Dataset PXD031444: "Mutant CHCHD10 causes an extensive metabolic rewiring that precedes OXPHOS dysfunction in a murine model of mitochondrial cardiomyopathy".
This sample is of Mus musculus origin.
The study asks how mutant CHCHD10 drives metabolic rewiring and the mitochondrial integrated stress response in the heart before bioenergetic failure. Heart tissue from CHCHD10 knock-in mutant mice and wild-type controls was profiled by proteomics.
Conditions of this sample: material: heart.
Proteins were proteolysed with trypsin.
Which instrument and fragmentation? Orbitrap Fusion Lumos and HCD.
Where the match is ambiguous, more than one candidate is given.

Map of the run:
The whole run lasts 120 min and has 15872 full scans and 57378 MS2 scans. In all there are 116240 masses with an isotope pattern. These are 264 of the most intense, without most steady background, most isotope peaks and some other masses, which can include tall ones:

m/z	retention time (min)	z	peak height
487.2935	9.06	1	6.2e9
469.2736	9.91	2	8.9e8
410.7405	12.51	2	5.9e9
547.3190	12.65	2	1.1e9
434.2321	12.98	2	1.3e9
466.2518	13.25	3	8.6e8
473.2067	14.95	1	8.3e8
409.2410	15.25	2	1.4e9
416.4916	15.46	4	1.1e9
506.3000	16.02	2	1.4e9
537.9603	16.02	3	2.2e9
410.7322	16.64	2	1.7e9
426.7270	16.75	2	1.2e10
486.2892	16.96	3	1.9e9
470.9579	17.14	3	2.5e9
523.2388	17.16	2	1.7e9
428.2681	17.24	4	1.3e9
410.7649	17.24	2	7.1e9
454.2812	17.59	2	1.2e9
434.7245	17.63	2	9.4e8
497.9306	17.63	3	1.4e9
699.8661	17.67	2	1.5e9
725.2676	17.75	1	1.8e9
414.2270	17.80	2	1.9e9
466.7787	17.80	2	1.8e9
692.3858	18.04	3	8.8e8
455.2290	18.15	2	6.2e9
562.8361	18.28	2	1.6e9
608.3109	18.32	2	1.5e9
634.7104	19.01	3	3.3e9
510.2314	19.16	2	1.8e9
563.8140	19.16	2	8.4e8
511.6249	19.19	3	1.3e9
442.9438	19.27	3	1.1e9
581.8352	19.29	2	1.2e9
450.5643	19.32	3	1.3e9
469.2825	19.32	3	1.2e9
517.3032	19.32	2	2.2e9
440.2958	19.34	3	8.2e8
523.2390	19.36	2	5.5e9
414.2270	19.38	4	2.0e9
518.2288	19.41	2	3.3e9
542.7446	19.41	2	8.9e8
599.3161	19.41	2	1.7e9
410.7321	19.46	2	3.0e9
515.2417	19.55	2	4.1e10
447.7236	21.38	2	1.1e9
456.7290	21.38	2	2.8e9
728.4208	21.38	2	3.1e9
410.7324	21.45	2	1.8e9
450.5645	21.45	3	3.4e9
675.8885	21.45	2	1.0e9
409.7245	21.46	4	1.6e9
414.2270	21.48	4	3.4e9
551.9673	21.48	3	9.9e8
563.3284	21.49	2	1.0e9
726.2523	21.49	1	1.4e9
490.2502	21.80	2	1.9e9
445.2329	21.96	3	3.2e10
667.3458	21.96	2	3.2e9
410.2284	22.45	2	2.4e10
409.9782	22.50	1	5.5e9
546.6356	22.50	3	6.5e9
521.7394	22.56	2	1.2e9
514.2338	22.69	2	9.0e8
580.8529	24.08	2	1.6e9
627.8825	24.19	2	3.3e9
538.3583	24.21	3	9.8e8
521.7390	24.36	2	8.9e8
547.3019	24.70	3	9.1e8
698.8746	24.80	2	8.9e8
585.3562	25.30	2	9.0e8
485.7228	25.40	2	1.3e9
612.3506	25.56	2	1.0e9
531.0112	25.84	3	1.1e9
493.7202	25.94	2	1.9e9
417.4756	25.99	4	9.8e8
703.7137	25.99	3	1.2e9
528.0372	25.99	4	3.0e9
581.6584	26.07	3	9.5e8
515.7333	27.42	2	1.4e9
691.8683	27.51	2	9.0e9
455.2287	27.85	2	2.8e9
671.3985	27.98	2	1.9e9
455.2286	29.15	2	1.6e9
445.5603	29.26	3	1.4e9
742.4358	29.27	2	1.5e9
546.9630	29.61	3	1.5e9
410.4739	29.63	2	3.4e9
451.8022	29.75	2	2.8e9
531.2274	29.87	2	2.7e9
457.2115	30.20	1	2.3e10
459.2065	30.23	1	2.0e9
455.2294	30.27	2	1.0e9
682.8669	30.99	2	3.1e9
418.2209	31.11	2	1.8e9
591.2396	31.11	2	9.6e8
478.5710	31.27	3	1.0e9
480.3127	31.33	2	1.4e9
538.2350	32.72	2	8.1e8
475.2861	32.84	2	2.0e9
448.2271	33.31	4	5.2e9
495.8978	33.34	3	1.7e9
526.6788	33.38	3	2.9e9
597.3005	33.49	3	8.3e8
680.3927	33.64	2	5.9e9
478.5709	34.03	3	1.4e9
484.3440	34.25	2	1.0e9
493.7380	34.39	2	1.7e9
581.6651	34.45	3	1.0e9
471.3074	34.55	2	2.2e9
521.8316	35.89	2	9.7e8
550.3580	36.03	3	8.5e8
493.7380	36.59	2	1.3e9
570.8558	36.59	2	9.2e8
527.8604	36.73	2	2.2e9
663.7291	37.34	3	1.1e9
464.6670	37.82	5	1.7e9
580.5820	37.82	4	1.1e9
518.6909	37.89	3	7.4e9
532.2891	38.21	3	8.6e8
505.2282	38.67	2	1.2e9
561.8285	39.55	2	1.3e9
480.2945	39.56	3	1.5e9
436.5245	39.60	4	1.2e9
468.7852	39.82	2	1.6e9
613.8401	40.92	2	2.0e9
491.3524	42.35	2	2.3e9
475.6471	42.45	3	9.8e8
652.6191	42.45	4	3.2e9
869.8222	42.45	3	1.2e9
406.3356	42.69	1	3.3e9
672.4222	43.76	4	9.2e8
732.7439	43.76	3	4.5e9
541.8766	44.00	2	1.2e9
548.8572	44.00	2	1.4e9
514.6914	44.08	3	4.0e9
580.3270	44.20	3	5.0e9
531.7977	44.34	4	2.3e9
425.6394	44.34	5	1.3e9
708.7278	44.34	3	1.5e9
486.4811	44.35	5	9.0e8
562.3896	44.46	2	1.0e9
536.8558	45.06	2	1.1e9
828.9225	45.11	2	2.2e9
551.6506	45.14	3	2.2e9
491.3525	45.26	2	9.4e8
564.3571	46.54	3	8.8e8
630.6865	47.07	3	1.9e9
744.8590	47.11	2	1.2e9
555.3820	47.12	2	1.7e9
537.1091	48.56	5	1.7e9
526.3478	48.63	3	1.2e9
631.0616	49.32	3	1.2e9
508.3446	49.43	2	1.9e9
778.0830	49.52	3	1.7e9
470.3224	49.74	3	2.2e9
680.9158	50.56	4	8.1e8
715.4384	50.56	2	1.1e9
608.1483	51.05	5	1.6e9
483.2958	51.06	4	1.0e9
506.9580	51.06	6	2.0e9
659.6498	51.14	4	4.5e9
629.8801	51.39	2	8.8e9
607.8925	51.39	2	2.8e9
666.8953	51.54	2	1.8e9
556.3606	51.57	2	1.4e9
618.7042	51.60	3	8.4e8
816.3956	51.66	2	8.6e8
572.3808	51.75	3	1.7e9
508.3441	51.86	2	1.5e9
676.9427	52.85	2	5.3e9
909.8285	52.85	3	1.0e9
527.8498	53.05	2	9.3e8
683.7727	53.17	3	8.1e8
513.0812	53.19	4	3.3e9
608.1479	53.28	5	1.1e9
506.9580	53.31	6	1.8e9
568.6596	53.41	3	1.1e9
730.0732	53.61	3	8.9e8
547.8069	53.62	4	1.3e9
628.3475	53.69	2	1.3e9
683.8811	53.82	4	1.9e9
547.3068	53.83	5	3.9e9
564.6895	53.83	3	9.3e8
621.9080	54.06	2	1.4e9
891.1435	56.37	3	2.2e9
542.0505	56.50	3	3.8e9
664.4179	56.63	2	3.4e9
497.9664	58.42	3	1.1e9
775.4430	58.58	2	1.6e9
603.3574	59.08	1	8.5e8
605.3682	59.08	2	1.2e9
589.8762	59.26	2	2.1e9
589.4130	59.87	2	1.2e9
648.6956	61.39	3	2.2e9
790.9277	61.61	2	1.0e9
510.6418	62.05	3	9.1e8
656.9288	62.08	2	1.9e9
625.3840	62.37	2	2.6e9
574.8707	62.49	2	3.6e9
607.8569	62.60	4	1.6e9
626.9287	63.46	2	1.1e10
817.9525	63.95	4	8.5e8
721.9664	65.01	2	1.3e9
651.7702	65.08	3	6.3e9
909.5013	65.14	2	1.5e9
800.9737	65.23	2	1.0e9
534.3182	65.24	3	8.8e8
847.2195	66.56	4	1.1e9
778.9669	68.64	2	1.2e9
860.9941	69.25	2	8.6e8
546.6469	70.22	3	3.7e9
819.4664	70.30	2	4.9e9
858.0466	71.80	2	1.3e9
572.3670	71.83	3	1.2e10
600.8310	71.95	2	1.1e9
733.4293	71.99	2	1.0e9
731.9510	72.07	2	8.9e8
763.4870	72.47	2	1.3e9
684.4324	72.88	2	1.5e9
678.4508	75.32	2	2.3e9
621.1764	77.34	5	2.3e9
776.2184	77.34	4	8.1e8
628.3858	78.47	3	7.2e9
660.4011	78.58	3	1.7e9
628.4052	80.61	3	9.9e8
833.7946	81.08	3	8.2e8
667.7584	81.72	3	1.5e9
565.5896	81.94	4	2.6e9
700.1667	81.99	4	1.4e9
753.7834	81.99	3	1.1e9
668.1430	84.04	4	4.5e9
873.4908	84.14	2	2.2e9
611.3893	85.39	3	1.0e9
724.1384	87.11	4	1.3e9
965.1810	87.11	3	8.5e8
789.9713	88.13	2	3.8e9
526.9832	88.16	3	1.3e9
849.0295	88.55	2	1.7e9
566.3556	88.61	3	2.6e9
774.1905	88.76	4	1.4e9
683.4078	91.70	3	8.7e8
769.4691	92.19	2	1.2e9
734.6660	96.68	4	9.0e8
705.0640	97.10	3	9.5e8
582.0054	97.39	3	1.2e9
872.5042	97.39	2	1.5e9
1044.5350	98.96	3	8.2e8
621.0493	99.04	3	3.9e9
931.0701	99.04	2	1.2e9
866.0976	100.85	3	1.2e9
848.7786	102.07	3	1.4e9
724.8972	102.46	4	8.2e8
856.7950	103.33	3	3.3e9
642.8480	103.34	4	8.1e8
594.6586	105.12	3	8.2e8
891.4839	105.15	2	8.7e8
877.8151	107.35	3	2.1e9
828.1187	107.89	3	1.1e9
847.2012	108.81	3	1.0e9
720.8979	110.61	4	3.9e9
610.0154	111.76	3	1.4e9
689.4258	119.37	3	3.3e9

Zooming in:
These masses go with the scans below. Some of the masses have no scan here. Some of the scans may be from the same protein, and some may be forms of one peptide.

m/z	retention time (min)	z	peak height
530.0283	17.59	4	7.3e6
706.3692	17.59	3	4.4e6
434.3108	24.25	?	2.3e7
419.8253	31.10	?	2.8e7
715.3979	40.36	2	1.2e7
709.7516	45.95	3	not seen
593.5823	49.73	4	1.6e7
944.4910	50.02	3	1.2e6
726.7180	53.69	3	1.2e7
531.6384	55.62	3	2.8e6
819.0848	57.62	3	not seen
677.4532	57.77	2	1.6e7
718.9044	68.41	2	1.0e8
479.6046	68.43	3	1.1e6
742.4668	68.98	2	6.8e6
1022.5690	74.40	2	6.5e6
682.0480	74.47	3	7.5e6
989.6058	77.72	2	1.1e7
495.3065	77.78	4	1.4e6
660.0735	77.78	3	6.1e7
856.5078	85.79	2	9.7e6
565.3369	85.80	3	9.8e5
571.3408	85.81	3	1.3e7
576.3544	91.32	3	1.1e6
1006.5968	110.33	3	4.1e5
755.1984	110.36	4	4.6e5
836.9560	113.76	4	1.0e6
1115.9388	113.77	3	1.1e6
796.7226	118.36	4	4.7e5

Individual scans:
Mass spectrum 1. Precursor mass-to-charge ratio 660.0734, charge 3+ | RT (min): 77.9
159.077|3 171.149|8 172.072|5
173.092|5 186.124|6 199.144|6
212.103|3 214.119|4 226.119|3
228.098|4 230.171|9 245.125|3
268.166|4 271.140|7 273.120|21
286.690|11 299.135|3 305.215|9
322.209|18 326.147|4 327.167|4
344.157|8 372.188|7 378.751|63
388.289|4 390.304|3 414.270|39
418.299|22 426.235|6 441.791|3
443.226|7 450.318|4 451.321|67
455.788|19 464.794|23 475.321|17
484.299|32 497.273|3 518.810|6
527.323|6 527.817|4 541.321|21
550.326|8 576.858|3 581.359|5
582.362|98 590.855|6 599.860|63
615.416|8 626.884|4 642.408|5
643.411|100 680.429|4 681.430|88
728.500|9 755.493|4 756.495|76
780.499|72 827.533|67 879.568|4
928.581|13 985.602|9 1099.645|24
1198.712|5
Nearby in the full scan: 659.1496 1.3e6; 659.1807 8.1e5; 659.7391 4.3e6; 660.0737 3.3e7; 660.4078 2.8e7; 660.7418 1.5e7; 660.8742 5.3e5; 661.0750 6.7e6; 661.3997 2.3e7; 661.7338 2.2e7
Peak assignments: 451.321 -> y1 | 582.362 -> y2 | 681.430 -> y3 | 780.499 -> y4 | 879.568 -> y5 | 418.299 -> b1 | 475.321 -> b2 | 643.411 -> b4 | 756.495 -> b5 | 827.533 -> b6 | 928.581 -> b7 | 985.602 -> b8 | 1099.645 -> b9 | 1198.712 -> b10 | 390.304 -> a1 | 615.416 -> a4 | 728.500 -> a5 | 159.077 -> int(TG) | 171.149 -> int(VV-CO) | 172.072 -> int(GN) | 173.092 -> int(AT) | 186.124 -> int(NV-CO) | 199.144 -> int(VV) | 214.119 -> int(NV) | 226.119 -> int(GPA) | 271.140 -> int(GNV) | 273.120 -> int(TGN) | 344.157 -> int(ATGN) | 372.188 -> int(TGNV) | 305.215 -> tag ion
Shortlist:
1. (tmtpro)-LGPALATGNVVVMK(tmtpro) - very strong, 99%

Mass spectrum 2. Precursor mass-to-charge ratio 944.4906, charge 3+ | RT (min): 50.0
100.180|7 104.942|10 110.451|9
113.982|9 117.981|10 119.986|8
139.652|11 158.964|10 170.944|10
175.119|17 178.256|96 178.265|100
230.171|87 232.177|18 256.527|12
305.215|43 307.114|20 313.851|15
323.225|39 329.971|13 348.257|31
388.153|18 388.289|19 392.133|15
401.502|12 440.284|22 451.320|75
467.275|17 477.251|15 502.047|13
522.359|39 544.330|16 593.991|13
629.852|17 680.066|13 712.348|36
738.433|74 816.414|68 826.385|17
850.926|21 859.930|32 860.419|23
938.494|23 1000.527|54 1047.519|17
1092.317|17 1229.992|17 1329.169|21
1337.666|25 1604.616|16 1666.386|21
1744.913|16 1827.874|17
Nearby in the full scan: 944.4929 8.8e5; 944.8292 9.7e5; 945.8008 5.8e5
Peak assignments: 451.320 -> y1 | 522.359 -> y2 | 738.433 -> y4 | 1000.527 -> y6 | 712.348 -> b3 | 826.385 -> b4 | 629.852 -> b5^2+ | 816.414 -> b9^2+ | 859.930 -> b10^2+ | 1047.519 -> b13^2+ | 850.926 -> b10-H2O^2+ | 440.284 -> a1 | 938.494 -> parent-H2O^3+ | 305.215 -> tag ion
Shortlist:
1. (tmtpro)-YEDNK(tmtpro)GSNDSIFDSEAK(tmtpro) - very strong, 99%

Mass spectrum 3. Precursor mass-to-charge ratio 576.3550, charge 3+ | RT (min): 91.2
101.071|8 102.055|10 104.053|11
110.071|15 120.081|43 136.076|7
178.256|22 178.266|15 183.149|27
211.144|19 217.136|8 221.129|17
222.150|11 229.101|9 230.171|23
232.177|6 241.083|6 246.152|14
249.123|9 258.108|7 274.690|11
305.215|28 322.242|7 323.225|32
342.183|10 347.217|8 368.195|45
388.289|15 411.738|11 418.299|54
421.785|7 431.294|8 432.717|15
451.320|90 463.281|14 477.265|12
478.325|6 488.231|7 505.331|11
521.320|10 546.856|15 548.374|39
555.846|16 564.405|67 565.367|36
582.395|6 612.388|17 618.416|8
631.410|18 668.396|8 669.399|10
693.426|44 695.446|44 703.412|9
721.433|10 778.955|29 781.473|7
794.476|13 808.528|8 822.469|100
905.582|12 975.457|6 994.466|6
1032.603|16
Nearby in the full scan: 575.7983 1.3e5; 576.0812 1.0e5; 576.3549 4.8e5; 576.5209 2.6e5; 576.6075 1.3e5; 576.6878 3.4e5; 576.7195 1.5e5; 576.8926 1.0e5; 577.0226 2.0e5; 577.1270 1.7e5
Peak assignments: 451.320 -> y1 | 564.405 -> y2 | 695.446 -> y3 | 808.528 -> y4 | 905.582 -> y5 | 418.299 -> b1 | 565.367 -> b2 | 693.426 -> b3 | 822.469 -> b4 | 1032.603 -> b6 | 794.476 -> a4 | 183.149 -> int(PL-CO) | 211.144 -> int(PL) | 258.108 -> int(QE) | 342.183 -> int(PLM) | 101.071 -> imm(Q) | 102.055 -> imm(E) | 104.053 -> imm(M) | 120.081 -> imm(F) | 305.215 -> tag ion
Shortlist:
1. (tmtpro)-LFQEPLMLK(tmtpro) - very strong, 99%

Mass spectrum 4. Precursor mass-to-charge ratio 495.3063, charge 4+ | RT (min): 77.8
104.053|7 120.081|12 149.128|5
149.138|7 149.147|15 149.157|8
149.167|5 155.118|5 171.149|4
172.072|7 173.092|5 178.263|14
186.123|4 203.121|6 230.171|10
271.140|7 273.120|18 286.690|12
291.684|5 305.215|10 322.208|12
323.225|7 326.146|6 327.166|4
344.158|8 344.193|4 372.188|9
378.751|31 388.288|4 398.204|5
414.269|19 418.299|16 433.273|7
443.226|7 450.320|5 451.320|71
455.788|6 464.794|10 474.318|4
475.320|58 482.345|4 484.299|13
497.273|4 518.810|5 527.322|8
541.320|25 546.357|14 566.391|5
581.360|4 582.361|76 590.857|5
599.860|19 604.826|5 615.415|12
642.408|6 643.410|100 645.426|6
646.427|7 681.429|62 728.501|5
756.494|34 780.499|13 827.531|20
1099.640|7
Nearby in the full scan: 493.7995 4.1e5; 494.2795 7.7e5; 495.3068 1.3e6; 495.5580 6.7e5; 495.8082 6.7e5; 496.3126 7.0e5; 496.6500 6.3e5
The same neutral mass as scan 1, at another charge and at about the same time. The peaks in common include scan 1's b4, b5, b6, b9, y1, y2, y3 and y4.
Peak assignments: 451.320 -> y1 | 582.361 -> y2 | 291.684 -> y2^2+ | 681.429 -> y3 | 780.499 -> y4 | 418.299 -> b1 | 475.320 -> b2 | 643.410 -> b4 | 756.494 -> b5 | 827.531 -> b6 | 1099.640 -> b9 | 615.415 -> a4 | 728.501 -> a5 | 172.072 -> int(GN) | 173.092 -> int(AT) | 271.140 -> int(GNV) | 273.120 -> int(TGN) | 344.158 -> int(ATGN) | 372.188 -> int(TGNV) | 104.053 -> imm(M) | 305.215 -> tag ion
Shortlist:
1. (tmtpro)-LGPALATGNVVVMK(tmtpro) - very strong, 99%

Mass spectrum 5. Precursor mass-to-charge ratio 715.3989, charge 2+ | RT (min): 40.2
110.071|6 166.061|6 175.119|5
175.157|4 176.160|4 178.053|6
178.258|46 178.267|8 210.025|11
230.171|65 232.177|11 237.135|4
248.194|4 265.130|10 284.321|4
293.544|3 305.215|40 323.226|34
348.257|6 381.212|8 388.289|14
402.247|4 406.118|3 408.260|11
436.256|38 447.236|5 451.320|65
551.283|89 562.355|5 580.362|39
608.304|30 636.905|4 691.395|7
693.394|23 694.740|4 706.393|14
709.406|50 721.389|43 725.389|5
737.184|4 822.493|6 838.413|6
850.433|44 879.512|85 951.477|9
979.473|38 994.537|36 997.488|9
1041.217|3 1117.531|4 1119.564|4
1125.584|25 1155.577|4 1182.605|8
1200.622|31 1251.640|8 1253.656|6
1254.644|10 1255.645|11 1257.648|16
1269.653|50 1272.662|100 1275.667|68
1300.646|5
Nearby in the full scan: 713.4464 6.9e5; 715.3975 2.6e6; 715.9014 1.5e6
Peak assignments: 451.320 -> y1 | 580.362 -> y2 | 709.406 -> y3 | 822.493 -> y4 | 879.512 -> y5 | 994.537 -> y6 | 436.256 -> b1 | 551.283 -> b2 | 608.304 -> b3 | 721.389 -> b4 | 850.433 -> b5 | 979.473 -> b6 | 562.355 -> y2-H2O | 691.395 -> y3-H2O | 408.260 -> a1 | 693.394 -> a4 | 951.477 -> a6 | 706.393 -> parent-H2O^2+ | 305.215 -> tag ion
Shortlist:
1. (tmtpro)-MDGIEEK(tmtpro) - very strong, 99%

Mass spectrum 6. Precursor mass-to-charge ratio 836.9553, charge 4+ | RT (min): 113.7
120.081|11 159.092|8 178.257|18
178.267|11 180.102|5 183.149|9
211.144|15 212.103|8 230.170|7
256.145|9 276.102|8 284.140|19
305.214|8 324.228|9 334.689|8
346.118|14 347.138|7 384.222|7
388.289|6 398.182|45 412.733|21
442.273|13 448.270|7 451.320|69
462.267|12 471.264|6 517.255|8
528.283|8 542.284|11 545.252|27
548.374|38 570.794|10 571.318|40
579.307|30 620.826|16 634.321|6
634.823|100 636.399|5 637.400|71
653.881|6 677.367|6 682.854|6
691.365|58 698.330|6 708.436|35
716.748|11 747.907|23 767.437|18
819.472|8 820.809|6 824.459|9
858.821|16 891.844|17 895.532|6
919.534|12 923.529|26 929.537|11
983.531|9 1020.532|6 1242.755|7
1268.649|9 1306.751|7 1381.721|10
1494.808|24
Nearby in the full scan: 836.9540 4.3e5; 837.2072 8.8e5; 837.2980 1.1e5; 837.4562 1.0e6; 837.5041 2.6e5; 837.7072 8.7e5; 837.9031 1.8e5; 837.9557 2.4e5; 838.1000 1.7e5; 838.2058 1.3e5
Peak assignments: 451.320 -> y1 | 637.400 -> y2 | 708.436 -> y3 | 983.531 -> y5 | 1306.751 -> y8 | 653.881 -> y8^2+ | 442.273 -> b1 | 571.318 -> b2 | 334.689 -> b3^2+ | 767.437 -> b4 | 384.222 -> b4^2+ | 824.459 -> b5 | 412.733 -> b5^2+ | 923.529 -> b6 | 462.267 -> b6^2+ | 542.284 -> b7^2+ | 570.794 -> b8^2+ | 1268.649 -> b9 | 634.823 -> b9^2+ | 1381.721 -> b10 | 691.365 -> b10^2+ | 1494.808 -> b11 | 747.907 -> b11^2+ | 819.472 -> y4-NH3 | 919.534 -> y5-CH4SO | 1242.755 -> y8-CH4SO | 682.854 -> b10-NH3^2+ | 895.532 -> a6 | 183.149 -> int(IP-CO) | 211.144 -> int(IP) | 256.145 -> int(PW-CO) | 276.102 -> int(M(ox)Q) | 284.140 -> int(PW) | 324.228 -> int(IIP) | 346.118 -> int(C(cam)GQ) | 347.138 -> int(M(ox)QA) | 398.182 -> int(PWN) | 471.264 -> int(PLLM(ox)) | 545.252 -> int(PWNF) | 120.081 -> imm(F) | 159.092 -> imm(W) | 305.214 -> tag ion
Shortlist:
1. (tmtpro)-HEPVGVC(cam)GQIIPWNFPLLM(ox)QAWK(tmtpro) - very strong, 99%

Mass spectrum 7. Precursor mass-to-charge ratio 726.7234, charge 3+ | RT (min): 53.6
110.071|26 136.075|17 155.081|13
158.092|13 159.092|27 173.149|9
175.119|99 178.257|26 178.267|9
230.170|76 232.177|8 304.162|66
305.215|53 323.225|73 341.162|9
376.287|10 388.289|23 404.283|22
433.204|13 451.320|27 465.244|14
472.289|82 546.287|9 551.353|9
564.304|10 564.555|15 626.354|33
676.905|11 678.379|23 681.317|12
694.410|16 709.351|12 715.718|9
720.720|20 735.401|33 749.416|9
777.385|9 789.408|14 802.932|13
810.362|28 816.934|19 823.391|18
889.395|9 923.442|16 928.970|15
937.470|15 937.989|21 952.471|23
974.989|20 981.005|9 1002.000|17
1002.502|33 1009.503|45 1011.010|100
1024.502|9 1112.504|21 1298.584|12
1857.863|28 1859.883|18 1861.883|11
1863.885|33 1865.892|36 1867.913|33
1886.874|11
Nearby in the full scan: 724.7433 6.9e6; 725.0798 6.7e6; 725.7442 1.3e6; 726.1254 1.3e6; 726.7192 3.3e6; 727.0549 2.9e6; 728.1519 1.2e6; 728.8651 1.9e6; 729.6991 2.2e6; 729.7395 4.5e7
Peak assignments: 175.119 -> y1 | 304.162 -> y2 | 433.204 -> y3 | 546.287 -> y4 | 709.351 -> y5 | 823.391 -> y6 | 749.416 -> y9^2+ | 465.244 -> b1 | 681.317 -> b3 | 810.362 -> b4 | 923.442 -> b5 | 678.379 -> b6^2+ | 735.401 -> b7^2+ | 816.934 -> b8^2+ | 937.989 -> b10^2+ | 1002.502 -> b11^2+ | 158.092 -> y1-NH3 | 720.720 -> parent-H2O^3+ | 136.075 -> imm(Y) | 305.215 -> tag ion
Shortlist:
1. (tmtpro)-C(cam)SEEIK(tmtpro)NYIEER - strong, 90%

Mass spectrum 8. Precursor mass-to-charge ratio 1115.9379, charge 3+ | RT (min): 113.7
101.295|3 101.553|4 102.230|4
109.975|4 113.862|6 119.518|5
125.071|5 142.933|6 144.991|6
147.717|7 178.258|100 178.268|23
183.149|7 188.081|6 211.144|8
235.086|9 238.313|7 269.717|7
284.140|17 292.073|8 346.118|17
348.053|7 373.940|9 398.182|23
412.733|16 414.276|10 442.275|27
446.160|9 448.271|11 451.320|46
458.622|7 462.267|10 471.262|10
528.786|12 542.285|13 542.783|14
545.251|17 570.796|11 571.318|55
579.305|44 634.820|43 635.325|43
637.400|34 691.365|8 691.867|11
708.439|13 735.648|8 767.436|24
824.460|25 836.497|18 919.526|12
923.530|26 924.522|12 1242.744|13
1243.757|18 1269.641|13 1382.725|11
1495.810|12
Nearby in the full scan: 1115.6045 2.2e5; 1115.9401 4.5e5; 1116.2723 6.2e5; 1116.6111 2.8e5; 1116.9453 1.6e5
Peak assignments: 451.320 -> y1 | 637.400 -> y2 | 708.439 -> y3 | 836.497 -> y4 | 442.275 -> b1 | 571.318 -> b2 | 767.436 -> b4 | 824.460 -> b5 | 412.733 -> b5^2+ | 923.530 -> b6 | 462.267 -> b6^2+ | 542.285 -> b7^2+ | 570.796 -> b8^2+ | 1269.641 -> b9 | 635.325 -> b9^2+ | 1382.725 -> b10 | 691.867 -> b10^2+ | 1495.810 -> b11 | 414.276 -> a1 | 183.149 -> int(IP-CO) | 211.144 -> int(IP) | 284.140 -> int(PW) | 398.182 -> int(PWN) | 471.262 -> int(PLLM(ox)) | 545.251 -> int(PWNF) | 542.783 -> b7^2+ M+1
Shortlist:
1. (tmtpro)-HEPVGVC(cam)GQ(deam)IIPWNFPLLM(ox)QAWK(tmtpro) - weak, 40%
2. (tmtpro)-HEPVGVC(cam)GQIIPWNFPLLM(ox)QAWK(tmtpro) selected as M+1 - very weak, 35%
3. (tmtpro)-HEPVGVC(cam)GQ(deam)IIPW(ox)NFPLLMQAWK(tmtpro) - very weak, 10%

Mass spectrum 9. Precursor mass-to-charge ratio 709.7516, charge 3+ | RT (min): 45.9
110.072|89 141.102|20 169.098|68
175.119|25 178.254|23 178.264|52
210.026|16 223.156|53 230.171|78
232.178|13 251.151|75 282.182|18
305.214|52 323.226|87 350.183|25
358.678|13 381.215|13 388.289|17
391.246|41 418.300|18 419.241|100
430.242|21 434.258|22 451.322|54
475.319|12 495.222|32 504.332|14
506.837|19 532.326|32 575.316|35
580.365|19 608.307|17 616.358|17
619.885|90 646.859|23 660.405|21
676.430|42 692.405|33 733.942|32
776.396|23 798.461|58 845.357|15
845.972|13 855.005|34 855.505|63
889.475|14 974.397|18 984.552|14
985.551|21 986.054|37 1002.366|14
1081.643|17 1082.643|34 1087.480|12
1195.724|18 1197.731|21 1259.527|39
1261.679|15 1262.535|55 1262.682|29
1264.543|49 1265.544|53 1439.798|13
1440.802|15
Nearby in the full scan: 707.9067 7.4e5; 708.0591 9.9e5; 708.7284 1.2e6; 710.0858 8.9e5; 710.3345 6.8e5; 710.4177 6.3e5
Peak assignments: 451.322 -> y1 | 580.365 -> y2 | 506.837 -> y3^2+ | 619.885 -> y5^2+ | 676.430 -> y6^2+ | 733.942 -> y7^2+ | 798.461 -> y8^2+ | 855.005 -> y9^2+ | 169.098 -> b2 | 282.182 -> b3 | 419.241 -> b4 | 532.326 -> b5 | 776.396 -> b7 | 889.475 -> b8 | 141.102 -> a2 | 391.246 -> a4 | 504.332 -> a5 | 495.222 -> int(HIED) | 110.072 -> imm(H) | 305.214 -> tag ion | 855.505 -> y9^2+ M+1
Shortlist:
1. PALHIEDLPEK(tmtpro)EK(tmtpro) - very strong, 99%

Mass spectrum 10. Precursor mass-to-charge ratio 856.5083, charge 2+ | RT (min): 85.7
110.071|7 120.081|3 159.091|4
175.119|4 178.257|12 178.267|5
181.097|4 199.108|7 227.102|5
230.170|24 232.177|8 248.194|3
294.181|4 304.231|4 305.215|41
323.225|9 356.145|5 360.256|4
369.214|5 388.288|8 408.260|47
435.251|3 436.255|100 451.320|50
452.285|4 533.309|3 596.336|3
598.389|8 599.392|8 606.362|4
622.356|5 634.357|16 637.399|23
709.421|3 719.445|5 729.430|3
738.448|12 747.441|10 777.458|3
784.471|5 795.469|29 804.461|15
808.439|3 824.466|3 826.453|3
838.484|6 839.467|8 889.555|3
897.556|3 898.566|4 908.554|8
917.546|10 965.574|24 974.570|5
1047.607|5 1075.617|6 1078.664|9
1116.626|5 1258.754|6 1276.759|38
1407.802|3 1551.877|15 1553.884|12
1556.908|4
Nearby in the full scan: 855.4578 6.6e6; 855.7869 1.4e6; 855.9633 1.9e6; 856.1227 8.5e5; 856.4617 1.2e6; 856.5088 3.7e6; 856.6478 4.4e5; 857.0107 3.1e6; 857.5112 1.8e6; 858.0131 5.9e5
Peak assignments: 451.320 -> y1 | 637.399 -> y2 | 738.448 -> y3 | 795.469 -> y4 | 908.554 -> y5 | 965.574 -> y6 | 1078.664 -> y7 | 1276.759 -> y9 | 436.255 -> b1 | 533.309 -> b2 | 634.357 -> b3 | 747.441 -> b4 | 804.461 -> b5 | 917.546 -> b6 | 974.570 -> b7 | 1075.617 -> b8 | 777.458 -> y4-H2O | 1258.754 -> y9-H2O | 729.430 -> b4-H2O | 408.260 -> a1 | 606.362 -> a3 | 719.445 -> a4 | 889.555 -> a6 | 181.097 -> int(PT-H2O) | 199.108 -> int(PT) | 369.214 -> int(PTLG) | 159.091 -> imm(W) | 305.215 -> tag ion
Shortlist:
1. (tmtpro)-MPTLGLGTWK(tmtpro) - very strong, 99%

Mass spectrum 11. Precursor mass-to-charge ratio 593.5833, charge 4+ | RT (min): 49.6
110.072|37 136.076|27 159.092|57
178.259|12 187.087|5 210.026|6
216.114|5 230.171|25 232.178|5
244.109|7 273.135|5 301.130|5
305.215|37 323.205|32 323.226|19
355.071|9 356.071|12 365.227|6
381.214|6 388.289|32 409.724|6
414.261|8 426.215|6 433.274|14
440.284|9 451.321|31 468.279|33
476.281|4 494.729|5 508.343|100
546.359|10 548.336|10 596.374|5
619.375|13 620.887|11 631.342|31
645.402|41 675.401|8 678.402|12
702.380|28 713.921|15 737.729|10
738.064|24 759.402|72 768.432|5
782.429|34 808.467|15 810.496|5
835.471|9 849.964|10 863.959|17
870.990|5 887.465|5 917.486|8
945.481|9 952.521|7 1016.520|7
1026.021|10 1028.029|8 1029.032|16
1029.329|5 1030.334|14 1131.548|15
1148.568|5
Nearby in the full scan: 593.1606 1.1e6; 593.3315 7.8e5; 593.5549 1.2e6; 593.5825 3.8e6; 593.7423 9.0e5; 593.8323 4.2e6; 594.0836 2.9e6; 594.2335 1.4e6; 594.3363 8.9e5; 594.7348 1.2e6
Peak assignments: 451.321 -> y1 | 508.343 -> y2 | 645.402 -> y3 | 323.205 -> y3^2+ | 808.467 -> y4 | 620.887 -> y5^2+ | 414.261 -> y5^3+ | 678.402 -> y6^2+ | 713.921 -> y7^2+ | 476.281 -> y7^3+ | 835.471 -> y9^2+ | 870.990 -> y10^2+ | 952.521 -> y11^2+ | 468.279 -> b1 | 631.342 -> b2 | 702.380 -> b3 | 759.402 -> b4 | 945.481 -> b5 | 1016.520 -> b6 | 1131.548 -> b7 | 782.429 -> b8^2+ | 863.959 -> b9^2+ | 440.284 -> a1 | 917.486 -> a5 | 216.114 -> int(GW-CO) | 244.109 -> int(GW) | 273.135 -> int(YH-CO) | 301.130 -> int(YH) | 548.336 -> int(DK(tmtpro)) | 596.374 -> int(K(tmtpro)Y) | 619.375 -> int(ADK(tmtpro)) | 110.072 -> imm(H) | 136.076 -> imm(Y) | 159.092 -> imm(W) | 305.215 -> tag ion
Shortlist:
1. (tmtpro)-YYAGWADK(tmtpro)YHGK(tmtpro) - very strong, 99%

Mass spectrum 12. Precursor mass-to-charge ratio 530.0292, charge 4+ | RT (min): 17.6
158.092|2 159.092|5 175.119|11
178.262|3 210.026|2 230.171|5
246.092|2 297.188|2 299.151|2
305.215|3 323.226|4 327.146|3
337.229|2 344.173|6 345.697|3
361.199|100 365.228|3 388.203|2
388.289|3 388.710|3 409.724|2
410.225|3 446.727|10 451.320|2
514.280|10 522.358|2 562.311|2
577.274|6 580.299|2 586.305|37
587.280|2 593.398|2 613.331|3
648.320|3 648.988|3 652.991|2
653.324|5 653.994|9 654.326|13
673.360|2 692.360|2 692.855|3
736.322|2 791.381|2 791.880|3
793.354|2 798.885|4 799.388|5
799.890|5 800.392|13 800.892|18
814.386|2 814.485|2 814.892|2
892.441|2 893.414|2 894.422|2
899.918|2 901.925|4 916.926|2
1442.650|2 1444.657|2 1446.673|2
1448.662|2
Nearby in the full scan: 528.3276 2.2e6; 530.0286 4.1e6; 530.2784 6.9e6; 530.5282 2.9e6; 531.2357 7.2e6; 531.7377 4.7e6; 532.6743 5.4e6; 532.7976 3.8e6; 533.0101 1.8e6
Peak assignments: 175.119 -> y1 | 361.199 -> y2 | 577.274 -> y4 | 793.354 -> y6 | 613.331 -> y7^2+ | 345.697 -> b3^2+ | 892.441 -> b5 | 446.727 -> b5^2+ | 514.280 -> b8^3+ | 586.305 -> b10^3+ | 158.092 -> y1-NH3 | 344.173 -> y2-NH3 | 673.360 -> b3-NH3 | 159.092 -> imm(W) | 305.215 -> tag ion
Shortlist:
1. (tmtpro)-NRDSDK(tmtpro)TDTDWR - very strong, 99%

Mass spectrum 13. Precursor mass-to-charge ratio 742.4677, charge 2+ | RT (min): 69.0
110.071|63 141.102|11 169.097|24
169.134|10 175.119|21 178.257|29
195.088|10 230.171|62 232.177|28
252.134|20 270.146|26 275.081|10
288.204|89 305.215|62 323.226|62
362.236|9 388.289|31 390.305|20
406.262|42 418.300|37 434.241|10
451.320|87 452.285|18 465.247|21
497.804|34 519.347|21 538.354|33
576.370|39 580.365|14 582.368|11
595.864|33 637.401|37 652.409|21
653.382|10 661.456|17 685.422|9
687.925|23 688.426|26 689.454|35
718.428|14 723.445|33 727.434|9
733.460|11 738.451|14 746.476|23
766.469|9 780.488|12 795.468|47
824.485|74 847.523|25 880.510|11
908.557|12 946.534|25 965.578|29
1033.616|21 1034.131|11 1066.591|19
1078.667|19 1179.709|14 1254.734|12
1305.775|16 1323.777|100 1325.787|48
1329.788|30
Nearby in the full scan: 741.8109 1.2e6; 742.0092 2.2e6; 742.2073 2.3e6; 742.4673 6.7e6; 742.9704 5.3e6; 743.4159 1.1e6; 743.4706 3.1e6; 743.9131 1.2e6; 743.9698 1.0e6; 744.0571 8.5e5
Relative to scan 10, the neutral mass is about 228.08 Da lighter. Recurring here: that scan's y1, y2, y3, y4, y5, y6 and y7. Moved by the same mass: scan 10's b4 to 519.347 (b2 here), b5 to 576.370 (b3 here), b6 to 689.454 (b4 here), b7 to 746.476 (b5 here), b8 to 847.523 (b6 here).
Peak assignments: 451.320 -> y1 | 637.401 -> y2 | 738.451 -> y3 | 795.468 -> y4 | 908.557 -> y5 | 965.578 -> y6 | 1078.667 -> y7 | 406.262 -> b1 | 519.347 -> b2 | 576.370 -> b3 | 689.454 -> b4 | 746.476 -> b5 | 847.523 -> b6 | 661.456 -> a4 | 733.460 -> parent-H2O^2+ | 305.215 -> tag ion
Shortlist:
1. (tmtpro)-TLGLGTWK(tmtpro) - strong, 90%

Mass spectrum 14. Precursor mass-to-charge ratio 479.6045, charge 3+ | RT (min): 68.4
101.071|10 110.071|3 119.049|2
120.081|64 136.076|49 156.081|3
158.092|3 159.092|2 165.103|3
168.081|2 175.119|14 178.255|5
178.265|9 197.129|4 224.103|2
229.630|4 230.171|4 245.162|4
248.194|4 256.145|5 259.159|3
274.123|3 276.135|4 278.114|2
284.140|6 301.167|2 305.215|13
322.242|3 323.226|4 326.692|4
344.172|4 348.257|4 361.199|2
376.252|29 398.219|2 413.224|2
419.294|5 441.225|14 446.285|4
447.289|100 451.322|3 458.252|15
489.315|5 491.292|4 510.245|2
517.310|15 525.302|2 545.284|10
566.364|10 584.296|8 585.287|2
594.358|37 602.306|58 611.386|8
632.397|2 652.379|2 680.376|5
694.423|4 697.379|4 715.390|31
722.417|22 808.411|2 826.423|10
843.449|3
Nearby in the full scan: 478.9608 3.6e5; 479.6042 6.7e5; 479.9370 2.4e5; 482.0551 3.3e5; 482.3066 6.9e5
Peak assignments: 175.119 -> y1 | 361.199 -> y2 | 458.252 -> y3 | 229.630 -> y3^2+ | 545.284 -> y4 | 602.306 -> y5 | 715.390 -> y6 | 843.449 -> y7 | 376.252 -> b1 | 447.289 -> b2 | 594.358 -> b3 | 722.417 -> b4 | 158.092 -> y1-NH3 | 344.172 -> y2-NH3 | 441.225 -> y3-NH3 | 584.296 -> y5-H2O | 697.379 -> y6-H2O | 826.423 -> y7-NH3 | 413.224 -> y7-H2O^2+ | 348.257 -> a1 | 419.294 -> a2 | 566.364 -> a3 | 694.423 -> a4 | 256.145 -> int(PW-CO) | 276.135 -> int(FQ) | 284.140 -> int(PW) | 101.071 -> imm(Q) | 120.081 -> imm(F) | 159.092 -> imm(W) | 305.215 -> tag ion
Shortlist:
1. (tmtpro)-AAFQLGSPWR - very strong, 99%

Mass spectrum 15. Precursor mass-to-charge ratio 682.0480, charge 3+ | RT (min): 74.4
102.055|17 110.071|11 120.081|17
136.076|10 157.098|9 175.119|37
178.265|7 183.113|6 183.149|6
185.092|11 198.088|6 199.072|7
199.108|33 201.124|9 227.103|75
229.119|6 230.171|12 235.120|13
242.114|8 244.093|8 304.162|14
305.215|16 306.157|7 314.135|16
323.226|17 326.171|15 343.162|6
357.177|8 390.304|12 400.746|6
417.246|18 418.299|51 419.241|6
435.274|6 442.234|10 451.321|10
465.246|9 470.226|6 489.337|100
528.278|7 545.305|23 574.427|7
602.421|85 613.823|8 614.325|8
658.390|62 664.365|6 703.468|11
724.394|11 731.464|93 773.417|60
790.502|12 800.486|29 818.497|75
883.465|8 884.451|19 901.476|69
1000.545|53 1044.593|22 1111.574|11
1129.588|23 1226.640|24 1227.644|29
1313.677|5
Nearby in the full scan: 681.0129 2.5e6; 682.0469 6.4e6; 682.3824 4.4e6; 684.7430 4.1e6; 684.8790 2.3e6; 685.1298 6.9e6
Peak assignments: 175.119 -> y1 | 304.162 -> y2 | 417.246 -> y3 | 545.305 -> y4 | 658.390 -> y5 | 773.417 -> y6 | 901.476 -> y7 | 1000.545 -> y8 | 1129.588 -> y9 | 1226.640 -> y10 | 613.823 -> y10^2+ | 1313.677 -> y11 | 418.299 -> b1 | 489.337 -> b2 | 602.421 -> b3 | 731.464 -> b4 | 818.497 -> b5 | 1044.593 -> b7 | 528.278 -> y4-NH3 | 883.465 -> y7-H2O | 884.451 -> y7-NH3 | 442.234 -> y7-H2O^2+ | 1111.574 -> y9-H2O | 800.486 -> b5-H2O | 390.304 -> a1 | 574.427 -> a3 | 703.468 -> a4 | 790.502 -> a5 | 157.098 -> int(SP-CO) | 185.092 -> int(SP) | 199.108 -> int(PE-CO) | 201.124 -> int(EV-CO) | 227.103 -> int(PE) | 229.119 -> int(EV) | 244.093 -> int(QD) | 314.135 -> int(ESP) | 326.171 -> int(PEV) | 343.162 -> int(VQD) | 357.177 -> int(EVQ) | 102.055 -> imm(E) | 305.215 -> tag ion | 614.325 -> y10^2+ M+1 | 1227.644 -> y10 M+1
Shortlist:
1. (tmtpro)-LALESPEVQDLQLER - very strong, 99%

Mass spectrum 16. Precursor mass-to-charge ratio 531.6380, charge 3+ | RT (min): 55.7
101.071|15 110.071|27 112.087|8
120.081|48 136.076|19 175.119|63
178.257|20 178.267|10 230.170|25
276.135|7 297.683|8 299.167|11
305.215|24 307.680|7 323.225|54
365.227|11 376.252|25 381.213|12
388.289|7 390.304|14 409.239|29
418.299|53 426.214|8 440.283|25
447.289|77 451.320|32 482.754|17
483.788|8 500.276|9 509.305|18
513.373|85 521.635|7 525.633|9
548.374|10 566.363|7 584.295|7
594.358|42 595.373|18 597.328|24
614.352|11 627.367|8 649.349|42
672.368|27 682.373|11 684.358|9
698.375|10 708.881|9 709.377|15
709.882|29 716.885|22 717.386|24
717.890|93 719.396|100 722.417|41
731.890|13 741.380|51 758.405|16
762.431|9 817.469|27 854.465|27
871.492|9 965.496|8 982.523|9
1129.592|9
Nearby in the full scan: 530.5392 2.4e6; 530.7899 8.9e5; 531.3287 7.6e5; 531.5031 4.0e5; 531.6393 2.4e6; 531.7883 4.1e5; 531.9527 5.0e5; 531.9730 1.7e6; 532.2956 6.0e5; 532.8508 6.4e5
Compared with scan 14, the neutral mass is about 156.10 Da heavier. The peaks in common include that scan's b1, b2, b3, b4 and y1. Moved by the same mass, divided by the ion's charge: that scan's y3 to 614.352 (y4 here), y3^2+ to 307.680 (y4^2+ here), y5 to 758.405 (y6 here), y6 to 871.492 (y7 here).
Peak assignments: 175.119 -> y1 | 614.352 -> y4 | 307.680 -> y4^2+ | 758.405 -> y6 | 871.492 -> y7 | 500.276 -> y8^2+ | 376.252 -> b1 | 447.289 -> b2 | 594.358 -> b3 | 722.417 -> b4 | 597.328 -> y4-NH3 | 299.167 -> y4-NH3^2+ | 684.358 -> y5-NH3 | 741.380 -> y6-NH3 | 854.465 -> y7-NH3 | 982.523 -> y8-NH3 | 1129.592 -> y9-NH3 | 566.363 -> a3 | 525.633 -> parent-H2O^3+ | 101.071 -> imm(Q) | 112.087 -> imm(R-NH3) | 120.081 -> imm(F) | 305.215 -> tag ion
Shortlist:
1. (tmtpro)-AAFQLGSPWRR - very strong, 99%

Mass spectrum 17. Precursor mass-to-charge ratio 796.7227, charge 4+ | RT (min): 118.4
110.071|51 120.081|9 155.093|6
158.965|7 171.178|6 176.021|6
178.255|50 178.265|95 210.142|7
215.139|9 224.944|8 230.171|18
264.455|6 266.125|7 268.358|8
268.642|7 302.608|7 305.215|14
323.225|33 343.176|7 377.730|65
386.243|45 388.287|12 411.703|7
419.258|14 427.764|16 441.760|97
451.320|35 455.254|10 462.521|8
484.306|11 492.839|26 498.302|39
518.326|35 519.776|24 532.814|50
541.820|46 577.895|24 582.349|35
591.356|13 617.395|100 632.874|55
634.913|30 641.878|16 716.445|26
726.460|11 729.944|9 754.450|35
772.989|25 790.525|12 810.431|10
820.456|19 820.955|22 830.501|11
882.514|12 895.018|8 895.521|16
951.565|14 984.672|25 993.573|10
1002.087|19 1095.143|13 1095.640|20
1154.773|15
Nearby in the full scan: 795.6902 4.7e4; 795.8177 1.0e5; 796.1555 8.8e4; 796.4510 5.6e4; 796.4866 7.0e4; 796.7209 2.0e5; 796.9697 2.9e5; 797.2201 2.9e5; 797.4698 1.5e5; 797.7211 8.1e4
Peak assignments: 451.320 -> y1 | 984.672 -> y3 | 492.839 -> y3^2+ | 1154.773 -> y5 | 577.895 -> y5^2+ | 634.913 -> y6^2+ | 716.445 -> y7^2+ | 772.989 -> y8^2+ | 830.501 -> y9^2+ | 895.018 -> y10^2+ | 951.565 -> y11^2+ | 1002.087 -> y12^2+ | 1095.143 -> y14^2+ | 419.258 -> b1 | 518.326 -> b2 | 617.395 -> b3 | 754.450 -> b4 | 377.730 -> b4^2+ | 882.514 -> b5 | 441.760 -> b5^2+ | 498.302 -> b6^2+ | 541.820 -> b7^2+ | 591.356 -> b8^2+ | 641.878 -> b9^2+ | 820.456 -> b12^2+ | 993.573 -> y12-NH3^2+ | 532.814 -> b7-H2O^2+ | 582.349 -> b8-H2O^2+ | 632.874 -> b9-H2O^2+ | 726.460 -> a4 | 215.139 -> int(TL) | 266.125 -> int(HQ) | 110.071 -> imm(H) | 305.215 -> tag ion | 820.955 -> b12^2+ M+1 | 895.521 -> y10^2+ M+1 | 1095.640 -> y14^2+ M+1
Shortlist:
1. (tmtpro)-NVVHQLSVTLEDLYNGITK(tmtpro)K(tmtpro) - very strong, 99%

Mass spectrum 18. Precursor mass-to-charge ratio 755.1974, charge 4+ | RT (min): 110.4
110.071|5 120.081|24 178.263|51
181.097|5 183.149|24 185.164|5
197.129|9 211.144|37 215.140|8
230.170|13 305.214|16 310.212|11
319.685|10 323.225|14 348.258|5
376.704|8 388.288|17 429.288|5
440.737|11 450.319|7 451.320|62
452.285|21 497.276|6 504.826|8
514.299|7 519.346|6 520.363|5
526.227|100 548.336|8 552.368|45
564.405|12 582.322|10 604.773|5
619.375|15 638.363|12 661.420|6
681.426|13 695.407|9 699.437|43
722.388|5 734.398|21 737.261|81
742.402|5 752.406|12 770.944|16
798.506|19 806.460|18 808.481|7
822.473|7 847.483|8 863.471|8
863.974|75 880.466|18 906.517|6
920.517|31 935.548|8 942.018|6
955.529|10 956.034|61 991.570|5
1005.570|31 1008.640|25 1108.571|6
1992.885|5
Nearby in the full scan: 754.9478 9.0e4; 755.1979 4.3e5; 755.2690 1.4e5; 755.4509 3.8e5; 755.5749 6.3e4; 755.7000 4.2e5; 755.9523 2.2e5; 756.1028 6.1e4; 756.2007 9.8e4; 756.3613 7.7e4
Peak assignments: 451.320 -> y1 | 552.368 -> y2 | 699.437 -> y3 | 798.506 -> y4 | 1008.640 -> y6 | 504.826 -> y6^2+ | 452.285 -> b1 | 638.363 -> b2 | 752.406 -> b3 | 880.466 -> b4 | 1108.571 -> b6 | 770.944 -> b7^2+ | 806.460 -> b8^2+ | 863.974 -> b9^2+ | 920.517 -> b10^2+ | 956.034 -> b11^2+ | 1005.570 -> b12^2+ | 681.426 -> y3-H2O | 734.398 -> b3-H2O | 183.149 -> int(PL-CO) | 197.129 -> int(VP) | 211.144 -> int(PL) | 310.212 -> int(VPL) | 548.336 -> int(DK(tmtpro)) | 619.375 -> int(DK(tmtpro)A) | 661.420 -> int(LDK(tmtpro)) | 120.081 -> imm(F) | 305.214 -> tag ion
Shortlist:
1. (tmtpro)-FWNQLDK(tmtpro)ADIAVPLVFTK(tmtpro) - very strong, 99%

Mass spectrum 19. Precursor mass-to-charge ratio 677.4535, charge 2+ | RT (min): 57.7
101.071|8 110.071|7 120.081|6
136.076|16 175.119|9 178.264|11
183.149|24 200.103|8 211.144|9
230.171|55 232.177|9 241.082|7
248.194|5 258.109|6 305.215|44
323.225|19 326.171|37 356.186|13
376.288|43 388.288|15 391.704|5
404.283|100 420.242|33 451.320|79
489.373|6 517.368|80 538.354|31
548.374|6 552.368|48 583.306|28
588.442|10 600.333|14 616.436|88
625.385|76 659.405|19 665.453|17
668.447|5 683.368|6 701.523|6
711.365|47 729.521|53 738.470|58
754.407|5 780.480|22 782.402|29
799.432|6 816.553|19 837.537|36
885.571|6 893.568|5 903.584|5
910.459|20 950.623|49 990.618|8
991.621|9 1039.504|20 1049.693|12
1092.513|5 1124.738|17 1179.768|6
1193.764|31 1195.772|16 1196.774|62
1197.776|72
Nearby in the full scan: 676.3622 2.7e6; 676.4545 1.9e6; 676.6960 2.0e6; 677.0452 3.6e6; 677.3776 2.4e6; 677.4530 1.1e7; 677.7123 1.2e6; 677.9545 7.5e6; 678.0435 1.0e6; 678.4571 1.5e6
Peak assignments: 451.320 -> y1 | 538.354 -> y2 | 625.385 -> y3 | 738.470 -> y4 | 837.537 -> y5 | 950.623 -> y6 | 404.283 -> b1 | 517.368 -> b2 | 616.436 -> b3 | 729.521 -> b4 | 816.553 -> b5 | 903.584 -> b6 | 885.571 -> b6-H2O | 376.288 -> a1 | 489.373 -> a2 | 588.442 -> a3 | 701.523 -> a4 | 668.447 -> parent-H2O^2+ | 305.215 -> tag ion
Shortlist:
1. (tmtpro)-VLVISSK(tmtpro) - very strong, 99%
Likely interfering peptide: (tmtpro)-DYQAQEPLDLTK(tmtpro) (3+, m/z 677.04): 552.368 -> y2 | 583.306 -> b2 | 665.453 -> y3 | 711.365 -> b3 | 780.480 -> y4 | 782.402 -> b4 | 893.568 -> y5 | 910.459 -> b5 | 990.618 -> y6 | 1039.504 -> b6

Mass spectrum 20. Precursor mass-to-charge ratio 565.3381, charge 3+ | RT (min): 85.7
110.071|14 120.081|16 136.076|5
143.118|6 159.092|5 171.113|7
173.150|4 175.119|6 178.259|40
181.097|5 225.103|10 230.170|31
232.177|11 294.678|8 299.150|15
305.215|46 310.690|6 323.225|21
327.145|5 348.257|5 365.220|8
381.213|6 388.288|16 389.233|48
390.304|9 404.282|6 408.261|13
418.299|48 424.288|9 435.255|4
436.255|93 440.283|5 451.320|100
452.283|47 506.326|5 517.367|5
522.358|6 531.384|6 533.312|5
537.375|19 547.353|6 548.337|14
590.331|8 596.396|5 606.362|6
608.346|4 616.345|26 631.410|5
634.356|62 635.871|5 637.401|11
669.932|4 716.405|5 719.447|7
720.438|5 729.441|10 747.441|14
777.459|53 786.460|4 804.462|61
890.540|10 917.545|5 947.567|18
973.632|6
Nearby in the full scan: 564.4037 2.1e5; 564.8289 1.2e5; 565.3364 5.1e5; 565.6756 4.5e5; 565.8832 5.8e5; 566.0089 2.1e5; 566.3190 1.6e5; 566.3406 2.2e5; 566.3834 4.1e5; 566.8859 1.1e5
Relative to scan 10, the neutral mass is about 18.01 Da lighter. The peaks in common include scan 10's b1, b2, b3, b4, b5, b6, y1 and y2. Moved by the same mass: scan 10's y3 to 720.438, y4 to 777.459, y5 to 890.540, y6 to 947.567.
Peak assignments: 451.320 -> y1 | 637.401 -> y2 | 720.438 -> y3 | 777.459 -> y4 | 389.233 -> y4^2+ | 890.540 -> y5 | 947.567 -> y6 | 436.255 -> b1 | 533.312 -> b2 | 634.356 -> b3 | 747.441 -> b4 | 804.462 -> b5 | 917.545 -> b6 | 310.690 -> y2-NH3^2+ | 616.345 -> b3-H2O | 408.261 -> a1 | 606.362 -> a3 | 719.447 -> a4 | 143.118 -> int(LG-CO) | 171.113 -> int(LG) | 327.145 -> int(GT(-h2o)W) | 159.092 -> imm(W) | 305.215 -> tag ion
Shortlist:
1. (tmtpro)-MPTLGLGT(-h2o)WK(tmtpro) - strong, 90%

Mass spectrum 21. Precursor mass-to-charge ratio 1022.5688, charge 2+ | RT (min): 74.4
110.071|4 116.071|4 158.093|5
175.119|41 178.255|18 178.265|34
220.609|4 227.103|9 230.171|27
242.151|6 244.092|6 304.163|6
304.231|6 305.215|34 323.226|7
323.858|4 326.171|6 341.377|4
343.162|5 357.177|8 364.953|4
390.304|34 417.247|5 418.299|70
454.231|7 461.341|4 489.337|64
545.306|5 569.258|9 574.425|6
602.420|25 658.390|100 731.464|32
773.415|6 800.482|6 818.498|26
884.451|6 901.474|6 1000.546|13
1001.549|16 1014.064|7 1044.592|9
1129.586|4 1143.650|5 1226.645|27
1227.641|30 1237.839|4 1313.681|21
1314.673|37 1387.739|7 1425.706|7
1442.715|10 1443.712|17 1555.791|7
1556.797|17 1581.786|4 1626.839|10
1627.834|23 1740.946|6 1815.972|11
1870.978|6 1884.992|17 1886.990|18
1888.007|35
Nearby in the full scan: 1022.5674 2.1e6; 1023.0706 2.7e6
Same neutral mass as scan 15, at another charge and at about the same time. Shared peaks include scan 15's y4, y5, y6, y7, y8, y9, y10 and y11.
Peak assignments: 175.119 -> y1 | 304.163 -> y2 | 417.247 -> y3 | 545.306 -> y4 | 658.390 -> y5 | 773.415 -> y6 | 901.474 -> y7 | 1000.546 -> y8 | 1129.586 -> y9 | 1226.645 -> y10 | 1313.681 -> y11 | 1442.715 -> y12 | 1555.791 -> y13 | 1626.839 -> y14 | 418.299 -> b1 | 489.337 -> b2 | 602.420 -> b3 | 731.464 -> b4 | 818.498 -> b5 | 1044.592 -> b7 | 1143.650 -> b8 | 158.093 -> y1-NH3 | 884.451 -> y7-NH3 | 800.482 -> b5-H2O | 390.304 -> a1 | 461.341 -> a2 | 574.425 -> a3 | 1014.064 -> parent-NH3^2+ | 227.103 -> int(PE) | 242.151 -> int(LQ) | 244.092 -> int(QD) | 326.171 -> int(PEV) | 343.162 -> int(VQD) | 357.177 -> int(EVQ) | 454.231 -> int(PEVQ) | 569.258 -> int(PEVQD) | 305.215 -> tag ion | 1001.549 -> y8 M+1 | 1227.641 -> y10 M+1 | 1443.712 -> y12 M+1
Shortlist:
1. (tmtpro)-LALESPEVQDLQLER - very strong, 99%

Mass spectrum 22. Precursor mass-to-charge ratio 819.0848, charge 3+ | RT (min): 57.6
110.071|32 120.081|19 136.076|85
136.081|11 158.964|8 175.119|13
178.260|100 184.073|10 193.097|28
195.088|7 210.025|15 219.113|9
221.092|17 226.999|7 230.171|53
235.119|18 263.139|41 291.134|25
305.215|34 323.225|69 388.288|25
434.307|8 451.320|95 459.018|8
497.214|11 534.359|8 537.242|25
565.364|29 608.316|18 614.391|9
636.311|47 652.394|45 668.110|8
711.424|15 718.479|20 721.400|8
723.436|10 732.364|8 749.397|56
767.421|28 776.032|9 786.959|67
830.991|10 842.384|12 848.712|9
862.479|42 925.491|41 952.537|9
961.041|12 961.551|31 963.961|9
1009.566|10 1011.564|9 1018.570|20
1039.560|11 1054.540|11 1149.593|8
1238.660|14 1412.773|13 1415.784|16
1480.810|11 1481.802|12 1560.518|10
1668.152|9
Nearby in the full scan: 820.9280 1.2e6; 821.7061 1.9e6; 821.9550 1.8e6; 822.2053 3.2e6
Peak assignments: 451.320 -> y1 | 565.364 -> y2 | 652.394 -> y3 | 767.421 -> y4 | 925.491 -> y6 | 1054.540 -> y7 | 537.242 -> b5 | 636.311 -> b6 | 749.397 -> b7 | 862.479 -> b8 | 961.551 -> b9 | 1018.570 -> b10 | 1238.660 -> b12 | 732.364 -> b7-NH3 | 608.316 -> a6 | 721.400 -> a7 | 193.097 -> int(GY-CO) | 195.088 -> int(HG) | 221.092 -> int(GY) | 110.071 -> imm(H) | 136.076 -> imm(Y) | 305.215 -> tag ion
Shortlist:
1. NLDHGVLLVGYGYEGTDSNK(tmtpro) - very strong, 99%

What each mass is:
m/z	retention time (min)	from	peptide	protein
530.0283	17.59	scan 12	(tmtpro)-NRDSDK(tmtpro)TDTDWR	Eif4b
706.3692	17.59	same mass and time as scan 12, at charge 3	(tmtpro)-NRDSDK(tmtpro)TDTDWR	Eif4b
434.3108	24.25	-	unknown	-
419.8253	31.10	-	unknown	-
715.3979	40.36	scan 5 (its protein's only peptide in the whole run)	(tmtpro)-MDGIEEK(tmtpro)	Fadd (rests on one peptide)
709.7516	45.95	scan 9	PALHIEDLPEK(tmtpro)EK(tmtpro)	Gng11
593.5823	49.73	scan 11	(tmtpro)-YYAGWADK(tmtpro)YHGK(tmtpro)	Aldh2
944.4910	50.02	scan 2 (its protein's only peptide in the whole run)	(tmtpro)-YEDNK(tmtpro)GSNDSIFDSEAK(tmtpro)	Pitpnc1 (rests on one peptide)
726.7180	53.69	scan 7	(tmtpro)-C(cam)SEEIK(tmtpro)NYIEER	Gng11
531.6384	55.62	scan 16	(tmtpro)-AAFQLGSPWRR	Aldh2
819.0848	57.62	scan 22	NLDHGVLLVGYGYEGTDSNK(tmtpro)	Ctsl
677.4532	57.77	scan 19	(tmtpro)-VLVISSK(tmtpro)	Dnaja4
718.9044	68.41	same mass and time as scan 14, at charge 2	(tmtpro)-AAFQLGSPWR	Aldh2
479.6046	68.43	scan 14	(tmtpro)-AAFQLGSPWR	Aldh2
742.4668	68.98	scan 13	(tmtpro)-TLGLGTWK(tmtpro)	Akr1b1
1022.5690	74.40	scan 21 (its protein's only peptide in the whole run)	(tmtpro)-LALESPEVQDLQLER	Vps37c (rests on one peptide)
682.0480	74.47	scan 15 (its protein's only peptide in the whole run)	(tmtpro)-LALESPEVQDLQLER	Vps37c (rests on one peptide)
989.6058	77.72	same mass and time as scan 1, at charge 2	(tmtpro)-LGPALATGNVVVMK(tmtpro)	Aldh2
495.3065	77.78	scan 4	(tmtpro)-LGPALATGNVVVMK(tmtpro)	Aldh2
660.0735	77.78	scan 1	(tmtpro)-LGPALATGNVVVMK(tmtpro)	Aldh2
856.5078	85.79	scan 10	(tmtpro)-MPTLGLGTWK(tmtpro)	Akr1b1
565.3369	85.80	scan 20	(tmtpro)-MPTLGLGT(-h2o)WK(tmtpro)	Akr1b1
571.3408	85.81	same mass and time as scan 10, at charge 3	(tmtpro)-MPTLGLGTWK(tmtpro)	Akr1b1
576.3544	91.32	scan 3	(tmtpro)-LFQEPLMLK(tmtpro)	Ctsl
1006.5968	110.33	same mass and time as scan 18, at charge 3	(tmtpro)-FWNQLDK(tmtpro)ADIAVPLVFTK(tmtpro)	Map6
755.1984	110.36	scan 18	(tmtpro)-FWNQLDK(tmtpro)ADIAVPLVFTK(tmtpro)	Map6
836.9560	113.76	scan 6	(tmtpro)-HEPVGVC(cam)GQIIPWNFPLLM(ox)QAWK(tmtpro)	Aldh2
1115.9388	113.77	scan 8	(tmtpro)-HEPVGVC(cam)GQ(deam)IIPWNFPLLM(ox)QAWK(tmtpro) (modification uncertain)	Aldh2
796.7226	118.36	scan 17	(tmtpro)-NVVHQLSVTLEDLYNGITK(tmtpro)K(tmtpro)	Dnaja4

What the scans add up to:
- Scans 1, 4, 6, 8, 11, 14 and 16: 5 peptides of Aldehyde dehydrogenase, mitochondrial (Aldh2, P47738). These scans cover residues 87-97, 150-161 and 175-211 of its 519 residues.
- Scans 3 and 22: 2 peptides of Procathepsin L (Ctsl, P06797). These scans cover residues 105-113 and 273-292 of its 334 residues.
- Scans 7 and 9: 2 peptides of Guanine nucleotide-binding protein G(I)/G(S)/G(O) subunit gamma-11 (Gng11, P61953). These scans cover residues 2-14 and 36-47 of its 73 residues.
- Scans 10, 13 and 20: 2 peptides of Aldo-keto reductase family 1 member B1 (Akr1b1, P45376). These scans cover residues 13-22 of its 316 residues.
- Scans 17 and 19: 2 peptides of DnaJ homolog subfamily A member 4 (Dnaja4, Q9JMC3). These scans cover residues 107-126 and 285-291 of its 397 residues.